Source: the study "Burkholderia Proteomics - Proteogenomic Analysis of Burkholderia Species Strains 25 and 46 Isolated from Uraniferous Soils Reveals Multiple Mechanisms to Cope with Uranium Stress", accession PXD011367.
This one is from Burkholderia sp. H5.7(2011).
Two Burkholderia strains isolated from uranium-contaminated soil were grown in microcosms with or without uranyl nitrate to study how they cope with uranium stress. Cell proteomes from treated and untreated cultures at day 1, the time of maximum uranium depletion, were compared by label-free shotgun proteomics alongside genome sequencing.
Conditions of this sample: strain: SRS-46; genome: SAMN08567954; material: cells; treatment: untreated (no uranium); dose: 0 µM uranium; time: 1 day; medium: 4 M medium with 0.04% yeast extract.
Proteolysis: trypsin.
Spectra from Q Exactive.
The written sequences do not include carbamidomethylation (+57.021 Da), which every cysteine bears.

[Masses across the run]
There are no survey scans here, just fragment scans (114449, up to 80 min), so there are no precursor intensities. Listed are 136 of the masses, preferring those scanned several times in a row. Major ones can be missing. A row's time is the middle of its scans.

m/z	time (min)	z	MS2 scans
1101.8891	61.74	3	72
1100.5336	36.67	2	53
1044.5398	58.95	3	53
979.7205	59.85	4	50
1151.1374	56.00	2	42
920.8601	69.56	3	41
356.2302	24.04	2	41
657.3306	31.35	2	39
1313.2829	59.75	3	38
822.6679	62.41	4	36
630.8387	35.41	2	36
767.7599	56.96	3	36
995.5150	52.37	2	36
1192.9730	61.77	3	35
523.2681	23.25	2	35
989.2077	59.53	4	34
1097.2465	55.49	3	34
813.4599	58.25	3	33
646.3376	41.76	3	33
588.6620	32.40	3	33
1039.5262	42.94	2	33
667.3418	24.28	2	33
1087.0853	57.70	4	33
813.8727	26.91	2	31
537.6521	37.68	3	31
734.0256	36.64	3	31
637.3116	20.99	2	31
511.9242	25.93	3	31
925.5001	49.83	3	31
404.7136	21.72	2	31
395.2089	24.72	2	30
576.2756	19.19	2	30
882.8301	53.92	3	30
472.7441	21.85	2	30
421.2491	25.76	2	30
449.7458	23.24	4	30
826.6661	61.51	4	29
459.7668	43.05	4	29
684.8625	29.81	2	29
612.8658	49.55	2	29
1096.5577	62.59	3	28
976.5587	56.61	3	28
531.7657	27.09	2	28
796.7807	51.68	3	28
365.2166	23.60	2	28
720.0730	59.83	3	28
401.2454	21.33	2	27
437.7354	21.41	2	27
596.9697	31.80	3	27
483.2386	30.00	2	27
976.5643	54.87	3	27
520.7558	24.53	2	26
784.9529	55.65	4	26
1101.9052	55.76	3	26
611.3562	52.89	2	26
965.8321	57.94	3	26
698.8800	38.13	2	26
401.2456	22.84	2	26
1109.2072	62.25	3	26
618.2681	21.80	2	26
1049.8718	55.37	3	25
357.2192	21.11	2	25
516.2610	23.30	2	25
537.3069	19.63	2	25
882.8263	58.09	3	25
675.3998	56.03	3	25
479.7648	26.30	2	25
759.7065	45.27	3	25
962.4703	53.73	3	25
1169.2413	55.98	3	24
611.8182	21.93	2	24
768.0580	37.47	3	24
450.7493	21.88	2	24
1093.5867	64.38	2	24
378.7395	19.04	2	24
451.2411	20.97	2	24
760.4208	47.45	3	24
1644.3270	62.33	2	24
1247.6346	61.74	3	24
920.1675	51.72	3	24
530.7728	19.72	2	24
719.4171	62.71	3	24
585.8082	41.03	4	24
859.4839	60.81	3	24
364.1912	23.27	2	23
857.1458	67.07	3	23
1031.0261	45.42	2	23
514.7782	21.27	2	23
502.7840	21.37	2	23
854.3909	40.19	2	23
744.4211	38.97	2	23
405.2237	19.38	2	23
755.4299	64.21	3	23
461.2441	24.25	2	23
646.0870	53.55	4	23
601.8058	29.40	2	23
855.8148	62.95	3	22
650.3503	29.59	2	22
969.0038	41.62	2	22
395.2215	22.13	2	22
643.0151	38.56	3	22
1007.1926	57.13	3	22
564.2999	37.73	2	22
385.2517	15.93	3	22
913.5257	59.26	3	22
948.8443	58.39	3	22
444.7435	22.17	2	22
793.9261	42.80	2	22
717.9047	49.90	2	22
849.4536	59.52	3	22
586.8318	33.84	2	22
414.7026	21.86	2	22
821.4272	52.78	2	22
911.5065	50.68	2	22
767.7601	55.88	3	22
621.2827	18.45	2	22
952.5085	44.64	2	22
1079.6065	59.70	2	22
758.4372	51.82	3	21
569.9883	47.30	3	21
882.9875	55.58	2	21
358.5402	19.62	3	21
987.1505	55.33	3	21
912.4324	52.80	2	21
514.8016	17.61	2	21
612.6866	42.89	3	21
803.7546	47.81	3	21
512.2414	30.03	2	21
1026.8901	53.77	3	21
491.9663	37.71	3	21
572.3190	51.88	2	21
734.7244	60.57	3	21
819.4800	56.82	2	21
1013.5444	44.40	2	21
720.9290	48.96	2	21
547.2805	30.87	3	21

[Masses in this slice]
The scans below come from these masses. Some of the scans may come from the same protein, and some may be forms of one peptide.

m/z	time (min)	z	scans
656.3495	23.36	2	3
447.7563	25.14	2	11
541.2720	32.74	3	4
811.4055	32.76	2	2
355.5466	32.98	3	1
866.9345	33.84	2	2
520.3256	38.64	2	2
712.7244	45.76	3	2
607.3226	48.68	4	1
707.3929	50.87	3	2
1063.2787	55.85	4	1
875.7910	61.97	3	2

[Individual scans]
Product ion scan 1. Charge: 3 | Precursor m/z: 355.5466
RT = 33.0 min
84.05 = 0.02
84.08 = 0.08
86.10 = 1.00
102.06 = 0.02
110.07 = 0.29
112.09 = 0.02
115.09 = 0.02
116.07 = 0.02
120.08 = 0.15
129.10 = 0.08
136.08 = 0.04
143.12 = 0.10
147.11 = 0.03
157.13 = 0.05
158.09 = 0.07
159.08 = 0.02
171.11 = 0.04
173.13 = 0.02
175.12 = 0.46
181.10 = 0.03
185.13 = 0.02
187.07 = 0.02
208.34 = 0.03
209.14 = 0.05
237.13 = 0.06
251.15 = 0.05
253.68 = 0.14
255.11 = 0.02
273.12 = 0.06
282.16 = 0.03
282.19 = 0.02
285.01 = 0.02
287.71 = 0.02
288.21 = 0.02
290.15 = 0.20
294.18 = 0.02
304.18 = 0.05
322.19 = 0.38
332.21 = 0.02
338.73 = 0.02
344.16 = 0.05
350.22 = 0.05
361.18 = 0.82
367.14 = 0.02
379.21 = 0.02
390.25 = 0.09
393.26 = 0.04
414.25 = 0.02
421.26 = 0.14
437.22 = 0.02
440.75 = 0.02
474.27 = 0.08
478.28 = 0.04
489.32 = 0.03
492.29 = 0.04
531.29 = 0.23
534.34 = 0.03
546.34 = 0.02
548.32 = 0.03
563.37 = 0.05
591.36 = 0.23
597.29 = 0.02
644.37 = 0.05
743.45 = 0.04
Assigned peaks:
- 175.12: y1 +R
- 290.15: y2 +D
- 361.18: y3 +A
- 181.10: y3++
- 474.27: y4 +L
- 531.29: y5 +G
- 644.37: y6 +L
- 743.45: y7 +V
- 440.75: y8++ +H
- 185.13: b2 +AL
- 322.19: b3 +H
- 421.26: b4 +V
- 534.34: b5 +L
- 591.36: b6 +G
- 158.09: y1-NH3
- 273.12: y2-NH3
- 344.16: y3-NH3
- 304.18: b3-H2O
- 157.13: a2
- 393.26: a4
- 563.37: a6
- 143.12: LG-CO internal
- 159.08: AD-CO internal
- 171.11: LG internal
- 187.07: AD internal
- 209.14: HV-CO internal
- 237.13: HV internal
- 251.15: LH internal
- 350.22: LHV internal
- 86.10: immonium L/I
- 110.07: immonium H
- 112.09: immonium R-NH3
Proposed sequence: ALHVLGLADR 99%
From: Ribosomal RNA small subunit methyltransferase I (rsmI, A0AA89CKX2, Burkholderia cepacia)

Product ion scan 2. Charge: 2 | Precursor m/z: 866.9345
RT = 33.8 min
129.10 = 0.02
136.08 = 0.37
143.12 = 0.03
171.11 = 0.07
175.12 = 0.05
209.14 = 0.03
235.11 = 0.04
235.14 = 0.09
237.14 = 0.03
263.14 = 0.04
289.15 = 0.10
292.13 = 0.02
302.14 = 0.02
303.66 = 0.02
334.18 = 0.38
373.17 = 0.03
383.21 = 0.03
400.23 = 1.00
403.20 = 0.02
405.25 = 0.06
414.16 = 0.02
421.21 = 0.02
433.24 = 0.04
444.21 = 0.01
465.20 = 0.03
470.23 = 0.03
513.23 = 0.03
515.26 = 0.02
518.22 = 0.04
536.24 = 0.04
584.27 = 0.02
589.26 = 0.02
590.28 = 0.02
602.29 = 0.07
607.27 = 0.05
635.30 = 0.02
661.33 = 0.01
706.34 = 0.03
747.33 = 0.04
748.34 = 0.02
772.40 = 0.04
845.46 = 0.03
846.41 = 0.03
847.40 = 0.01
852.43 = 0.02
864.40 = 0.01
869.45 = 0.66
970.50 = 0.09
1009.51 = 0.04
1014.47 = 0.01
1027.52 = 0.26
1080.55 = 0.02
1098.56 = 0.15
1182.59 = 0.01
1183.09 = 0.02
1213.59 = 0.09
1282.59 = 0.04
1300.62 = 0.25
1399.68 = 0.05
Assigned peaks:
- 175.12: y1 +R
- 400.23: y4 +PGA
- 515.26: y5 +D
- 602.29: y6 +S
- 772.40: y8 +GI
- 869.45: y9 +P
- 970.50: y10 +T
- 1027.52: y11 +G
- 1098.56: y12 +A
- 1213.59: y13 +D
- 1300.62: y14 +S
- 1399.68: y15 +V
- 171.11: b2 +VA
- 334.18: b3 +Y
- 433.24: b4 +V
- 635.30: b6 +SD
- 706.34: b7 +A
- 864.40: b9 +GT
- 383.21: y4-NH3
- 852.43: y9-NH3
- 1009.51: y11-H2O
- 1080.55: y12-H2O
- 1282.59: y14-H2O
- 846.41: b9-H2O
- 143.12: a2
- 235.11: AY internal
- 235.14: YV-CO internal
- 263.14: YV internal
- 302.14: VSD internal
- 373.17: VSDA internal
- 421.21: AYVS internal
- 465.20: YVSD internal
- 470.23: PGISD internal
- 136.08: immonium Y
Proposed sequence: VAYVSDAGTPGISDPGAR 99%
From: Ribosomal RNA small subunit methyltransferase I (rsmI, A0AA89CKX2, Burkholderia cepacia)

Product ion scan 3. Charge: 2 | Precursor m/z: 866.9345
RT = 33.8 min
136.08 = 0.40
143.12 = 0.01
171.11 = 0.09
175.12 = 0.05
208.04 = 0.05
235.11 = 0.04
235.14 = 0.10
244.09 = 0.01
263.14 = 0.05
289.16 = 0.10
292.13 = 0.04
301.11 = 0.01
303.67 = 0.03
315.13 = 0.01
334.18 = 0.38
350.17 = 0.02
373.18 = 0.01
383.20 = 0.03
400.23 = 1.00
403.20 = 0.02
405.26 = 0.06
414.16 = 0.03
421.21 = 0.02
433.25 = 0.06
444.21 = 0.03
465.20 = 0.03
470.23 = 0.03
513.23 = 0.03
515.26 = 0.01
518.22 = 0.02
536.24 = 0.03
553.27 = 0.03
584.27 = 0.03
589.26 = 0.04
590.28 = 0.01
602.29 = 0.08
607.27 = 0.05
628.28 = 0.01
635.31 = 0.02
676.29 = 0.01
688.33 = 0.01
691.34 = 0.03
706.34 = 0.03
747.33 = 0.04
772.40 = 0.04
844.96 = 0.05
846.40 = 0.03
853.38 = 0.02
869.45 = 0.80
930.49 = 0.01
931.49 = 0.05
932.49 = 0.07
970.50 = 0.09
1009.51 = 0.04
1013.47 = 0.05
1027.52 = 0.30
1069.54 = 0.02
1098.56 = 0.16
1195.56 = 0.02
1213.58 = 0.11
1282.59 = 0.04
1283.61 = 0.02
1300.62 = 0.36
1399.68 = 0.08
Same precursor as scan 2 and at about the same time. Shared peaks include scan 2's y8, y9, y10, y11, y12, y13, y14 and y15.
Assigned peaks:
- 175.12: y1 +R
- 400.23: y4 +PGA
- 515.26: y5 +D
- 602.29: y6 +S
- 772.40: y8 +GI
- 869.45: y9 +P
- 970.50: y10 +T
- 1027.52: y11 +G
- 1098.56: y12 +A
- 1213.58: y13 +D
- 1300.62: y14 +S
- 1399.68: y15 +V
- 171.11: b2 +VA
- 334.18: b3 +Y
- 433.25: b4 +V
- 635.31: b6 +SD
- 706.34: b7 +A
- 383.20: y4-NH3
- 1009.51: y11-H2O
- 1282.59: y14-H2O
- 691.34: y15-H2O++
- 688.33: b7-H2O
- 846.40: b9-H2O
- 143.12: a2
- 235.11: AY internal
- 235.14: YV-CO internal
- 244.09: DAG internal
- 263.14: YV internal
- 350.17: YVS internal
- 421.21: AYVS internal
- 465.20: YVSD internal
- 470.23: PGISD internal
- 136.08: immonium Y
Proposed sequence: VAYVSDAGTPGISDPGAR 99%
From: Ribosomal RNA small subunit methyltransferase I (rsmI, A0AA89CKX2, Burkholderia cepacia)

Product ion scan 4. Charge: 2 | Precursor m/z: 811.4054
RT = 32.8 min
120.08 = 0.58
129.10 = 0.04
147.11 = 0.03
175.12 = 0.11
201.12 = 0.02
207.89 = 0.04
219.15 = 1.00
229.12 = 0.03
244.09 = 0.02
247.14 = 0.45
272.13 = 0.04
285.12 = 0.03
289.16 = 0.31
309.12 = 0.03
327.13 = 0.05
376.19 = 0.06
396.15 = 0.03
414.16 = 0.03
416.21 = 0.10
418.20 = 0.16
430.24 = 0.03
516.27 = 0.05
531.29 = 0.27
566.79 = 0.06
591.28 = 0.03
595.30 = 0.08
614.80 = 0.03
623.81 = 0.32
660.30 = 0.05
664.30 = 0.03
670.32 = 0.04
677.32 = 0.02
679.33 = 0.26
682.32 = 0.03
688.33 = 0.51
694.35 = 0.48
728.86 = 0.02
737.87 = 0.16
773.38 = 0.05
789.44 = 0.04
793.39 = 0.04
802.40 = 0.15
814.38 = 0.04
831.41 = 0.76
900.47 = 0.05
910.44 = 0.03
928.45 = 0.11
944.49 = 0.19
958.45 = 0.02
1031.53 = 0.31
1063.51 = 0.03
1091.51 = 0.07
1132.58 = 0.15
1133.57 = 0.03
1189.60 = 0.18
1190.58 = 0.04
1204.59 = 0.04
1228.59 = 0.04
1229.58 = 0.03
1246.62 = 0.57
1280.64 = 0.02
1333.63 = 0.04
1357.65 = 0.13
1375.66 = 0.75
Assigned peaks:
- 175.12: y1 +R
- 289.16: y2 +N
- 418.20: y3 +E
- 531.29: y4 +L
- 694.35: y5 +Y
- 831.41: y6 +H
- 944.49: y7 +I
- 1031.53: y8 +S
- 516.27: y8++
- 1132.58: y9 +T
- 566.79: y9++
- 1189.60: y10 +G
- 595.30: y10++
- 1246.62: y11 +G
- 623.81: y11++
- 1375.66: y12 +E
- 688.33: y12++
- 737.87: y13++ +V
- 247.14: b2 +FV
- 376.19: b3 +E
- 591.28: b6 +GGT
- 928.45: b9 +SIH
- 1091.51: b10 +Y
- 272.13: y2-NH3
- 814.38: y6-NH3
- 614.80: y11-H2O++
- 1357.65: y12-H2O
- 679.33: y12-H2O++
- 728.86: y13-H2O++
- 660.30: b7-H2O
- 773.38: b8-H2O
- 910.44: b9-H2O
- 219.15: a2
- 802.40: prec-H2O++
- 201.12: SI internal
- 229.12: VE internal
- 244.09: EN internal
- 120.08: immonium F
Proposed sequence: FVEGGTSIHYLENR 99%
From: Biotin carboxylase (BW685_06870, A0A102I5D6, Burkholderia ubonensis)

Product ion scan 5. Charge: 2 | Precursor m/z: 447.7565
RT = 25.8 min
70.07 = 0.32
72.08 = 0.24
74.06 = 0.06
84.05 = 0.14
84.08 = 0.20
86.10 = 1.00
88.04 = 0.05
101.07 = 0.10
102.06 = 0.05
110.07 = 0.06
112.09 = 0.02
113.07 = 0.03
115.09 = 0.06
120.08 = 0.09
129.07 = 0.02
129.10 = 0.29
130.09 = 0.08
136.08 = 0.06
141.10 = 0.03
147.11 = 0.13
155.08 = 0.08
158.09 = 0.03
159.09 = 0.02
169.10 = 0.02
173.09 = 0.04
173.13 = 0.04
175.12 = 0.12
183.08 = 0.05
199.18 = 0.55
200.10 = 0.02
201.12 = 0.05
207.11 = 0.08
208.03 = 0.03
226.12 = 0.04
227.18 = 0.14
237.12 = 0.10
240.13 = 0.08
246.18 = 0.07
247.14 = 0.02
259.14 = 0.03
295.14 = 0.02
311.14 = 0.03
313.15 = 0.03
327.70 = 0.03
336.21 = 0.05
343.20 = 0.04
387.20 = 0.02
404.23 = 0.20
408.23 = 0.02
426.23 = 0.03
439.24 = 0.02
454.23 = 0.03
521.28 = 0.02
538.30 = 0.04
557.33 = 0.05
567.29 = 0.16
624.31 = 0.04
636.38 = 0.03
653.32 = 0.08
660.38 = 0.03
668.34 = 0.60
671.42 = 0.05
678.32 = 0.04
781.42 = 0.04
Assigned peaks:
- 175.12: y1 +R
- 404.23: y4 +GAT
- 567.29: y5 +Y
- 668.34: y6 +T
- 781.42: y7 +I
- 227.18: b2 +LI
- 158.09: y1-NH3
- 259.14: y2-NH3
- 387.20: y4-NH3
- 199.18: a2
- 439.24: prec-NH3++
- 101.07: GA-CO internal
- 129.07: GA internal
- 155.08: AT-H2O internal
- 173.09: AT internal
- 74.06: immonium T
- 86.10: immonium L/I
- 112.09: immonium R-NH3
- 136.08: immonium Y
Proposed sequence: LITYGATR 99%
From: Biotin carboxylase (BW685_06870, A0A102I5D6, Burkholderia ubonensis)

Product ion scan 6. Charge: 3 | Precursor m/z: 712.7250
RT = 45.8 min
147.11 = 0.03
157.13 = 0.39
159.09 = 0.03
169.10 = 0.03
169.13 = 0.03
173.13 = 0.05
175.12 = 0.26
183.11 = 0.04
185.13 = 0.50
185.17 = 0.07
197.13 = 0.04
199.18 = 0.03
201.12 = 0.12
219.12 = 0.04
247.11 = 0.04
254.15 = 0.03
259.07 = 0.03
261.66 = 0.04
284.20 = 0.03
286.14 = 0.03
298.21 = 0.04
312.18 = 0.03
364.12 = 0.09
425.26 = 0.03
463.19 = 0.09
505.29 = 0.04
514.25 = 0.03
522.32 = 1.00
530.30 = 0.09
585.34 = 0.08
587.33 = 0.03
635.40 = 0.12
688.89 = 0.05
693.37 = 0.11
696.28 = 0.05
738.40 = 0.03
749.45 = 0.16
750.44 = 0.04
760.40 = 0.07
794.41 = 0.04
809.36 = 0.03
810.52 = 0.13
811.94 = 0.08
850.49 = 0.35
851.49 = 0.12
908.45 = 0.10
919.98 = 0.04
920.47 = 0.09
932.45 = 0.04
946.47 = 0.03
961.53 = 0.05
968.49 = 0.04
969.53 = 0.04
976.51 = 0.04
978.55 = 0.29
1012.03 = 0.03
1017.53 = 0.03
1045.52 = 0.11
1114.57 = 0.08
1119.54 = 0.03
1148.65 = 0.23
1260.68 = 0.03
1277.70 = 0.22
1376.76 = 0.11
Assigned peaks:
- 175.12: y1 +R
- 425.26: y3 +LH
- 522.32: y4 +P
- 261.66: y4++
- 635.40: y5 +I
- 749.45: y6 +N
- 850.49: y7 +T
- 978.55: y8 +Q
- 1148.65: y10 +GI
- 1277.70: y11 +E
- 1376.76: y12 +V
- 688.89: y12++
- 811.94: y14++ +M[Oxidation]V
- 919.98: y16++ +SE
- 976.51: y17++ +L
- 1012.03: y18++ +A
- 185.13: b2 +IA
- 298.21: b3 +L
- 760.40: b7
- 1045.52: b10 +VEG
- 505.29: y4-NH3
- 961.53: y8-NH3
- 1260.68: y11-NH3
- 157.13: a2
- 1017.53: a10
- 173.13: LS-CO internal
- 183.11: LS-H2O internal
- 201.12: LS internal
- 219.12: M[Oxidation]V-CO internal
- 247.11: M[Oxidation]V internal
- 286.14: VEG internal
- 364.12: SEM[Oxidation] internal
- 463.19: SEM[Oxidation]V internal
Proposed sequence: IALSEM[Oxidation]VVEGIQTNIPLHR 99%
From: Biotin carboxylase (BW685_06870, A0A102I5D6, Burkholderia ubonensis)

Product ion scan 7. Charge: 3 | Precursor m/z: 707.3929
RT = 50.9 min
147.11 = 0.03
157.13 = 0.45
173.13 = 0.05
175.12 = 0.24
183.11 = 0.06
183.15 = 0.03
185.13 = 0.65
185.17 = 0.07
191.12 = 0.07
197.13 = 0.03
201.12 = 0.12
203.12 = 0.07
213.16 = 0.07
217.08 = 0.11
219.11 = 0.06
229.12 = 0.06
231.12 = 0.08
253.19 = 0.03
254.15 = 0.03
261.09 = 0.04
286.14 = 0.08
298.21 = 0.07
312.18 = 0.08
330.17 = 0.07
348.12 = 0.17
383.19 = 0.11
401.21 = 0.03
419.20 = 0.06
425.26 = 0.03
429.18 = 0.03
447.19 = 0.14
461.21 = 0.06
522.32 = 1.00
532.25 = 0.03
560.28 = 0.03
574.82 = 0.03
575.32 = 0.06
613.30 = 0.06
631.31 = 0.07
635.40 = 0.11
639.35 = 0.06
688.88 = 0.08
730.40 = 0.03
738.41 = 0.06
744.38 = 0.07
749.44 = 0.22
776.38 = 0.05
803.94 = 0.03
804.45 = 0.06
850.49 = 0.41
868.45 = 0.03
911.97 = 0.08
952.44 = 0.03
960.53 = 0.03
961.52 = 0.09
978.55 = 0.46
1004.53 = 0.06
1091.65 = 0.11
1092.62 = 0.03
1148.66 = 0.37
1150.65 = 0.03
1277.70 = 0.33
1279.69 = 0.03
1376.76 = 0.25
Against scan 6, this peptide measures about 16.00 Da lighter. Shared peaks include scan 6's y5, y6, y7, y8, y10, y11, y12 and y12++. Moved by the same mass, divided by the ion's charge: that scan's y14++ to 803.94, y16++ to 911.97.
Assigned peaks:
- 175.12: y1 +R
- 312.18: y2 +H
- 425.26: y3 +L
- 522.32: y4 +P
- 635.40: y5 +I
- 749.44: y6 +N
- 850.49: y7 +T
- 978.55: y8 +Q
- 1148.66: y10 +GI
- 574.82: y10++
- 1277.70: y11 +E
- 639.35: y11++
- 1376.76: y12 +V
- 688.88: y12++
- 738.41: y13++ +V
- 803.94: y14++ +M
- 911.97: y16++ +SE
- 185.13: b2 +IA
- 298.21: b3 +L
- 960.53: y8-H2O
- 961.52: y8-NH3
- 157.13: a2
- 173.13: LS-CO internal
- 183.11: LS-H2O internal
- 201.12: LS internal
- 203.12: MV-CO internal
- 217.08: SE internal
- 229.12: VE internal
- 231.12: MV internal
- 261.09: EM internal
- 286.14: VEG internal
- 330.17: LSE internal
- 348.12: SEM internal
- 401.21: ALSE internal
- 447.19: SEMV internal
- 461.21: LSEM internal
Proposed sequence: IALSEMVVEGIQTNIPLHR 99%
From: Biotin carboxylase (BW685_06870, A0A102I5D6, Burkholderia ubonensis)

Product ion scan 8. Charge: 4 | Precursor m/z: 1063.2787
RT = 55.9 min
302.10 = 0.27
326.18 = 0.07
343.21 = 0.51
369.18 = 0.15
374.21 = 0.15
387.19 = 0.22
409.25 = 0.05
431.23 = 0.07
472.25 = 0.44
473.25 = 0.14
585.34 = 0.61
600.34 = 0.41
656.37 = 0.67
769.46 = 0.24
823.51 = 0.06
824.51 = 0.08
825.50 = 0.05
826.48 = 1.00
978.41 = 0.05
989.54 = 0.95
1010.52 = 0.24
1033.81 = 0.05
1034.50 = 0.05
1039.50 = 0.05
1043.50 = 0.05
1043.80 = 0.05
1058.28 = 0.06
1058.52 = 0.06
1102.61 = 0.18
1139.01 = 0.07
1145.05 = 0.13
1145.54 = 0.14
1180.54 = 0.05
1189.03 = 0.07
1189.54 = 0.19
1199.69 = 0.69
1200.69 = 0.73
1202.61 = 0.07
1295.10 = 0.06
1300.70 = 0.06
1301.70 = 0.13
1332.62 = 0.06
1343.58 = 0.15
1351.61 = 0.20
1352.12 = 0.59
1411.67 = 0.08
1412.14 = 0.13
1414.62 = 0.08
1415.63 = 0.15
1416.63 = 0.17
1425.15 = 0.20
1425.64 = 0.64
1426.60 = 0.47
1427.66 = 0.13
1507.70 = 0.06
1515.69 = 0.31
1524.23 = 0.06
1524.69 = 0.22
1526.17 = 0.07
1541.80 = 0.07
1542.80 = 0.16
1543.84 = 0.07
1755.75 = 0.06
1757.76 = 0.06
Assigned peaks: nothing assigned
Proposed sequence: no reliable match

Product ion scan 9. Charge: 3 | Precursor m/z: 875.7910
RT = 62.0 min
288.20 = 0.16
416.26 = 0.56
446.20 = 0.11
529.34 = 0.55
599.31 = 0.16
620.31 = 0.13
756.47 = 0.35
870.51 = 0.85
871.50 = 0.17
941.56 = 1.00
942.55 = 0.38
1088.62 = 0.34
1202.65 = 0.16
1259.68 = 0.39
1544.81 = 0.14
Assigned peaks:
- 288.20: y2 +LR
- 416.26: y3 +Q
- 529.34: y4 +L
- 756.47: y6 +NL
- 870.51: y7 +N
Proposed sequence: TAISNFFSNLGDLGNMANNLLQLR via the M+2 peak 80%
From: VacJ like lipofamily protein (DM43_2046, A0AA88Z228, Burkholderia cepacia), if the peptide is right

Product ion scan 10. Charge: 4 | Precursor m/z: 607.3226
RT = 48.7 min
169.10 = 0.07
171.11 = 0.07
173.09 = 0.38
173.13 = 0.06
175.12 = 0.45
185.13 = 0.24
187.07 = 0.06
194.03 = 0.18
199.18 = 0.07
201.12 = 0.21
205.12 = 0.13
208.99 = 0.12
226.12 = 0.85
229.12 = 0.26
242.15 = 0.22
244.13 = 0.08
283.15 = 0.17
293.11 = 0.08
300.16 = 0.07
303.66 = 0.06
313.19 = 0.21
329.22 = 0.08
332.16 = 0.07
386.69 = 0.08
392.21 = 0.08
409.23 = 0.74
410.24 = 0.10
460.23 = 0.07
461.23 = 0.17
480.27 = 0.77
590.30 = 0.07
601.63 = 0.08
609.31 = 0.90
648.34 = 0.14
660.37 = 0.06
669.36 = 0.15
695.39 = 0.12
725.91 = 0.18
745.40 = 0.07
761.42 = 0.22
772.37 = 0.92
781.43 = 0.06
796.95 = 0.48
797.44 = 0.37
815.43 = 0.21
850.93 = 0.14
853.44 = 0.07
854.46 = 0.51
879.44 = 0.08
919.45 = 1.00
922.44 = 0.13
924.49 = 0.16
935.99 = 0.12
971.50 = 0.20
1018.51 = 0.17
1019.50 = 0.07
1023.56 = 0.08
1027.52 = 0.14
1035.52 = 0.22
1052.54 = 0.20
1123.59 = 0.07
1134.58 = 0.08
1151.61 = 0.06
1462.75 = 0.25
Assigned peaks:
- 175.12: y1 +R
- 409.23: y3 +PH
- 205.12: y3++
- 480.27: y4 +A
- 609.31: y5 +E
- 772.37: y6 +Y
- 386.69: y6++
- 919.45: y7 +F
- 460.23: y7++
- 1018.51: y8 +V
- 1462.75: y12
- 879.44: y15++ +ASH
- 935.99: y16++ +L
- 971.50: y17++ +A
- 173.09: b2 +AT
- 244.13: b3 +A
- 648.34: b13++
- 392.21: y3-NH3
- 226.12: b3-H2O
- 169.10: AP internal
- 185.13: AL internal
- 242.15: LQ internal
- 293.11: YE internal
- 313.19: ALQ internal
- 332.16: PYA internal
Proposed sequence: ATALQALASHPYALVFYEAPHR 99%
From: Ribosomal RNA small subunit methyltransferase I (rsmI, A0AA89CKX2, Burkholderia cepacia)

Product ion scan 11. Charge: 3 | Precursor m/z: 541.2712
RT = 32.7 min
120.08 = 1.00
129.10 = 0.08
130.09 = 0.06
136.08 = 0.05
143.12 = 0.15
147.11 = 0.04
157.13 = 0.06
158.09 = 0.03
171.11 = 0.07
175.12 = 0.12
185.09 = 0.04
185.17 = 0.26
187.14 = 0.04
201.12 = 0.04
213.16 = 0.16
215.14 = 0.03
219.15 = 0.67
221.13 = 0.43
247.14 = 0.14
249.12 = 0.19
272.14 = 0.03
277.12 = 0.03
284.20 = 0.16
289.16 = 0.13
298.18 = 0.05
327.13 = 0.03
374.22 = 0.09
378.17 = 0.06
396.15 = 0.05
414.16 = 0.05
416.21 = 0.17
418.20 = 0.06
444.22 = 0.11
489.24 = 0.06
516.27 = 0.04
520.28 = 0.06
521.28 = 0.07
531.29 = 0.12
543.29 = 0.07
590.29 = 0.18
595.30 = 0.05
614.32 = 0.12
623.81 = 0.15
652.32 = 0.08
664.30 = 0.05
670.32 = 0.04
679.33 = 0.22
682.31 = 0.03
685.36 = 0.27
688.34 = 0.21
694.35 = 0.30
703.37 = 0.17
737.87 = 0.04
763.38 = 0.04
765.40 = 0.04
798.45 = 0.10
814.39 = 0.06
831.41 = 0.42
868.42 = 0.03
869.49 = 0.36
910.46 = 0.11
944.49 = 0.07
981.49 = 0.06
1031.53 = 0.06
Same neutral mass as scan 4, at another charge and at about the same time. Recurring here: scan 4's y6, y7, y8, y8++, y10++, y11++, y12++ and y13++.
Assigned peaks:
- 175.12: y1 +R
- 289.16: y2 +N
- 418.20: y3 +E
- 531.29: y4 +L
- 694.35: y5 +Y
- 831.41: y6 +H
- 416.21: y6++
- 944.49: y7 +I
- 1031.53: y8 +S
- 516.27: y8++
- 595.30: y10++ +GT
- 623.81: y11++ +G
- 688.34: y12++ +E
- 737.87: y13++ +V
- 247.14: b2 +FV
- 158.09: y1-NH3
- 272.14: y2-NH3
- 814.39: y6-NH3
- 679.33: y12-H2O++
- 219.15: a2
- 201.12: SI internal
- 120.08: immonium F
- 136.08: immonium Y
Proposed sequence: FVEGGTSIHYLENR 99%
From: Biotin carboxylase (BW685_06870, A0A102I5D6, Burkholderia ubonensis)

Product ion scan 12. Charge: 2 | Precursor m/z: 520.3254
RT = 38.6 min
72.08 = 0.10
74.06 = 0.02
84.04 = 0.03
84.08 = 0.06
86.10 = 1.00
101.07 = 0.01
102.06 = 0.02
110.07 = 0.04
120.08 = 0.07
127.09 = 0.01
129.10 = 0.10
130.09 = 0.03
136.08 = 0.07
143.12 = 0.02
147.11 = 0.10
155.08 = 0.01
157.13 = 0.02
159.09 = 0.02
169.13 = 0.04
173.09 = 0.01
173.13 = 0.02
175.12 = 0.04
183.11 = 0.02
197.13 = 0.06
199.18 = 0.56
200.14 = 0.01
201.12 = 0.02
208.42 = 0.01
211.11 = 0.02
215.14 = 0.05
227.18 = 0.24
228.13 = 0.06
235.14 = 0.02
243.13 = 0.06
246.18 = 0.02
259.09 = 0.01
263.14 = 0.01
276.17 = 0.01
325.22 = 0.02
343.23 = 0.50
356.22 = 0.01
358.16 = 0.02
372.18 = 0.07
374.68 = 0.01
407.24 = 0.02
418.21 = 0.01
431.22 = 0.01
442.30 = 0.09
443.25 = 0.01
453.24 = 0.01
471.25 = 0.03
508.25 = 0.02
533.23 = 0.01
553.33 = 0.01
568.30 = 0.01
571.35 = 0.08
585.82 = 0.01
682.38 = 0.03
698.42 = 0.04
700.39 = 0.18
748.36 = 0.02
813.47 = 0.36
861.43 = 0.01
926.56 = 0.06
Assigned peaks:
- 147.11: y1 +K
- 246.18: y2 +V
- 343.23: y3 +P
- 442.30: y4 +V
- 571.35: y5 +E
- 700.39: y6 +E
- 813.47: y7 +L
- 407.24: y7++
- 926.56: y8 +L
- 227.18: b2 +LL
- 129.10: y1-H2O
- 130.09: y1-NH3
- 325.22: y3-H2O
- 682.38: y6-H2O
- 199.18: a2
- 169.13: VP-CO internal
- 197.13: VP internal
- 215.14: LE-CO internal
- 243.13: LE internal
- 259.09: EE internal
- 356.22: LLE internal
- 358.16: EEV internal
- 372.18: LEE internal
- 471.25: LEEV internal
- 72.08: immonium V
- 84.04: immonium E-H2O
- 84.08: immonium K-NH3
- 86.10: immonium L/I
- 102.06: immonium E
Proposed sequence: LLLEEVPVK 99%
From: Ribosomal RNA small subunit methyltransferase I (rsmI, A0AA89CKX2, Burkholderia cepacia)

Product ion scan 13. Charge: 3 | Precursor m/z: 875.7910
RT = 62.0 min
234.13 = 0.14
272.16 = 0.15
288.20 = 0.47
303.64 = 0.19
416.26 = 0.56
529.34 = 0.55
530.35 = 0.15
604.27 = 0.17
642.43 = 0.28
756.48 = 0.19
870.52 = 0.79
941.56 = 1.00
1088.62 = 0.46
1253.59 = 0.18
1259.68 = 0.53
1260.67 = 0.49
Assigned peaks:
- 288.20: y2 +LR
- 416.26: y3 +Q
- 529.34: y4 +L
- 642.43: y5 +L
- 756.48: y6 +N
- 870.52: y7 +N
- 941.56: y8 +A
- 272.16: AIS internal
Proposed sequence: TAISNFFSNLGDLGNMANNLLQLR via the M+2 peak 80%
From: VacJ like lipofamily protein (DM43_2046, A0AA88Z228, Burkholderia cepacia), if the peptide is right

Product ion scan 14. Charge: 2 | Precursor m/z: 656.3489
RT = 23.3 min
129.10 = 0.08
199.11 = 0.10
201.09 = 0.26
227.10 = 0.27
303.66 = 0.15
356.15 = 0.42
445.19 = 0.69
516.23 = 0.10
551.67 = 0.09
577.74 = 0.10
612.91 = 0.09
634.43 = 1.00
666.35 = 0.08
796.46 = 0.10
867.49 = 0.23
Assigned peaks:
- 445.19: y4
- 516.23: y5 +A
- 796.46: b7
- 867.49: b8 +A
- 201.09: y2-H2O
- 356.15: PEE internal
Proposed sequence: LAQKQQVAPEEA 60%
From: Biotin carboxylase (BW685_06870, A0A102I5D6, Burkholderia ubonensis), if the peptide is right

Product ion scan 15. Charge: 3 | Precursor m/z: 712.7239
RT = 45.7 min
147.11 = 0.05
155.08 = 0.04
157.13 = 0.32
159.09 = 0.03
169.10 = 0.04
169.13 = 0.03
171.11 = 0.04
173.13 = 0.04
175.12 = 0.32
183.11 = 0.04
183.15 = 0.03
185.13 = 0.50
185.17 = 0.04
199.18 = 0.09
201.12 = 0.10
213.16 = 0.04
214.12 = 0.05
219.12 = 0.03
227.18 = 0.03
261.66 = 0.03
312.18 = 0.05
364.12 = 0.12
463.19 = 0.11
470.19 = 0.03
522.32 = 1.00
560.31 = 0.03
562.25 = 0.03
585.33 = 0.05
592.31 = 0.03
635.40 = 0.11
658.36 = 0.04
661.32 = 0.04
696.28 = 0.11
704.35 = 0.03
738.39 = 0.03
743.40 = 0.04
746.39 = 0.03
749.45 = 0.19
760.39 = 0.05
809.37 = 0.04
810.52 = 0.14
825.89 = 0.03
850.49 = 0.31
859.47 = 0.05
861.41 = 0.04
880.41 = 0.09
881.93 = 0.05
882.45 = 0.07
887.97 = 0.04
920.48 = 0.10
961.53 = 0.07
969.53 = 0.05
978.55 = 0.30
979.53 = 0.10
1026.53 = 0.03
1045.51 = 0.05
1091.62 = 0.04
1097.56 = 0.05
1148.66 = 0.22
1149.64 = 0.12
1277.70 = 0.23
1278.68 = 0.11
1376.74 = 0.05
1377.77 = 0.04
The same precursor as scan 6 and at about the same time. The peaks in common include that scan's y4++, y5, y6, y7, y8, y10, y11 and y12.
Assigned peaks:
- 175.12: y1 +R
- 312.18: y2 +H
- 522.32: y4 +PL
- 261.66: y4++
- 635.40: y5 +I
- 749.45: y6 +N
- 850.49: y7 +T
- 978.55: y8 +Q
- 1091.62: y9 +I
- 1148.66: y10 +G
- 1277.70: y11 +E
- 1376.74: y12 +V
- 185.13: b2 +IA
- 661.32: b6
- 760.39: b7 +V
- 859.47: b8 +V
- 1045.51: b10 +EG
- 961.53: y8-NH3
- 157.13: a2
- 171.11: GI internal
- 173.13: LS-CO internal
- 183.11: LS-H2O internal
- 201.12: LS internal
- 364.12: SEM[Oxidation] internal
- 463.19: SEM[Oxidation]V internal
Proposed sequence: IALSEM[Oxidation]VVEGIQTNIPLHR 99%
From: Biotin carboxylase (BW685_06870, A0A102I5D6, Burkholderia ubonensis)

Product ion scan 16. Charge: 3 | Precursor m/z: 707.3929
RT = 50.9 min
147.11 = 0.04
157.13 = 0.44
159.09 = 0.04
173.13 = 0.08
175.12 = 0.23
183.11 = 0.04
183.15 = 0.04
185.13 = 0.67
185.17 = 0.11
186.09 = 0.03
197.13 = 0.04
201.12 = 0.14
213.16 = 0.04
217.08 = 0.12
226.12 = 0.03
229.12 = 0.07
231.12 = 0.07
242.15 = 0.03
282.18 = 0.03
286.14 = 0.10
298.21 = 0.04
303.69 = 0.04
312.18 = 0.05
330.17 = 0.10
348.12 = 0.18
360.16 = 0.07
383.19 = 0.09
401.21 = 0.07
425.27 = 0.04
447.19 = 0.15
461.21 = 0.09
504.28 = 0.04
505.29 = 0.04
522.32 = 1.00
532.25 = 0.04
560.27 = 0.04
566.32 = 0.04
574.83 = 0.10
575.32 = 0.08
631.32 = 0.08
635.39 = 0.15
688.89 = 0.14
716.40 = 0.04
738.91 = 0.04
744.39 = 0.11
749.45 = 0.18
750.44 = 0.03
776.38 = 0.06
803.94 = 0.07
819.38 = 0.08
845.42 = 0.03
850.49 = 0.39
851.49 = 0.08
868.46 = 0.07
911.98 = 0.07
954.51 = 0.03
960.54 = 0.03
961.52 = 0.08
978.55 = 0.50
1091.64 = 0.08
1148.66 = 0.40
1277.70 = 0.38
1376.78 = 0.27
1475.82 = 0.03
The same precursor as scan 7 and at about the same time. Recurring here: scan 7's y8, y10, y10++, y11, y12, y12++, y14++ and y16++.
Assigned peaks:
- 175.12: y1 +R
- 312.18: y2 +H
- 425.27: y3 +L
- 522.32: y4 +P
- 635.39: y5 +I
- 749.45: y6 +N
- 850.49: y7 +T
- 978.55: y8 +Q
- 1091.64: y9 +I
- 1148.66: y10 +G
- 574.83: y10++
- 1277.70: y11 +E
- 1376.78: y12 +V
- 688.89: y12++
- 1475.82: y13 +V
- 803.94: y14++ +M
- 868.46: y15++ +E
- 911.98: y16++ +S
- 185.13: b2 +IA
- 298.21: b3 +L
- 744.39: b7
- 505.29: y4-NH3
- 960.54: y8-H2O
- 961.52: y8-NH3
- 566.32: y10-NH3++
- 954.51: b9-H2O
- 157.13: a2
- 173.13: LS-CO internal
- 183.11: LS-H2O internal
- 201.12: LS internal
- 217.08: SE internal
- 229.12: VE internal
- 231.12: MV internal
- 242.15: IQ internal
- 286.14: VEG internal
- 330.17: LSE internal
- 348.12: SEM internal
- 360.16: EMV internal
- 401.21: ALSE internal
- 447.19: SEMV internal
- 461.21: LSEM internal
Proposed sequence: IALSEMVVEGIQTNIPLHR 99%
From: Biotin carboxylase (BW685_06870, A0A102I5D6, Burkholderia ubonensis)

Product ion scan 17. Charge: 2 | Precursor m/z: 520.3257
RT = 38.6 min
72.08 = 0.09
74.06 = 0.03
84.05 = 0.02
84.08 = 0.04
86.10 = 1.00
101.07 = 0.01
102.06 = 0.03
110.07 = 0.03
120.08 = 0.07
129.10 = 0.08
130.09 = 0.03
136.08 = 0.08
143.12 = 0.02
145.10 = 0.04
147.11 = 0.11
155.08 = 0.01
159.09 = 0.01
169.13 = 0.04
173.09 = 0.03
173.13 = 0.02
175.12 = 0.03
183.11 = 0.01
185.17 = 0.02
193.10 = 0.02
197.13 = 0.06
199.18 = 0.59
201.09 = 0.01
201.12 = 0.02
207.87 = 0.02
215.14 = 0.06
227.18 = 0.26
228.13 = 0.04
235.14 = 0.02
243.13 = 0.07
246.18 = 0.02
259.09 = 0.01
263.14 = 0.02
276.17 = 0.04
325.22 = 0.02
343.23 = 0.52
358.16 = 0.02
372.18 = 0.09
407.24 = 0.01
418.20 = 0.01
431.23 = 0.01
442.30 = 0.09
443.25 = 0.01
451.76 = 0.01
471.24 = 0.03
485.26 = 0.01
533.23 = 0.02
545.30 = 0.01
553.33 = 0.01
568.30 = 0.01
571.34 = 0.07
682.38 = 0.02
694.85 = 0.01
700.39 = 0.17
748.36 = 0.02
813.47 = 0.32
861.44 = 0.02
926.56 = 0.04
The same precursor as scan 12 and at about the same time. Shared peaks include scan 12's y2, y3, y4, y5, y6, y7, y7++ and y8.
Assigned peaks:
- 147.11: y1 +K
- 246.18: y2 +V
- 343.23: y3 +P
- 442.30: y4 +V
- 571.34: y5 +E
- 700.39: y6 +E
- 813.47: y7 +L
- 407.24: y7++
- 926.56: y8 +L
- 227.18: b2 +LL
- 129.10: y1-H2O
- 130.09: y1-NH3
- 325.22: y3-H2O
- 682.38: y6-H2O
- 199.18: a2
- 169.13: VP-CO internal
- 197.13: VP internal
- 215.14: LE-CO internal
- 243.13: LE internal
- 259.09: EE internal
- 358.16: EEV internal
- 372.18: LEE internal
- 471.24: LEEV internal
- 485.26: LLEE internal
- 72.08: immonium V
- 84.05: immonium E-H2O
- 84.08: immonium K-NH3
- 86.10: immonium L/I
- 102.06: immonium E
Proposed sequence: LLLEEVPVK 99%
From: Ribosomal RNA small subunit methyltransferase I (rsmI, A0AA89CKX2, Burkholderia cepacia)

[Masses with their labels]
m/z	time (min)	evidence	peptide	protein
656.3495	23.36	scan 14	LAQKQQVAPEEA (uncertain)	Biotin carboxylase (A0A102I5D6), if the peptide is right
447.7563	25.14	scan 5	LITYGATR	Biotin carboxylase (A0A102I5D6)
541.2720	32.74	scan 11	FVEGGTSIHYLENR	Biotin carboxylase (A0A102I5D6)
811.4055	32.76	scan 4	FVEGGTSIHYLENR	Biotin carboxylase (A0A102I5D6)
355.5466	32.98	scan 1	ALHVLGLADR	rsmI
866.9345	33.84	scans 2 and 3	VAYVSDAGTPGISDPGAR	rsmI
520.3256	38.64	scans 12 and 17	LLLEEVPVK	rsmI
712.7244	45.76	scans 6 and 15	IALSEM[Oxidation]VVEGIQTNIPLHR	Biotin carboxylase (A0A102I5D6)
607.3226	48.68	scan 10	ATALQALASHPYALVFYEAPHR	rsmI
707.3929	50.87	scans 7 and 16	IALSEMVVEGIQTNIPLHR	Biotin carboxylase (A0A102I5D6)
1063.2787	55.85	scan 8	unknown	-
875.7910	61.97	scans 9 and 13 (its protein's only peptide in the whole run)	TAISNFFSNLGDLGNMANNLLQLR via the M+2 peak (uncertain)	VacJ like lipofamily protein (A0AA88Z228), if the peptide is right (rests on one peptide)

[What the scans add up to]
- Scans 1, 2, 3, 10, 12 and 17: 4 peptides of Ribosomal RNA small subunit methyltransferase I (rsmI, A0AA89CKX2, Burkholderia cepacia). These scans cover residues 35-44, 91-108, 157-178 and 257-265 of its 292 residues.
- Scans 4, 5, 6, 7, 11, 15 and 16: 3 peptides of Biotin carboxylase (BW685_06870, A0A102I5D6, Burkholderia ubonensis). These scans cover residues 388-395, 404-422 and 430-443 of its 455 residues. Scan 14 may belong here too.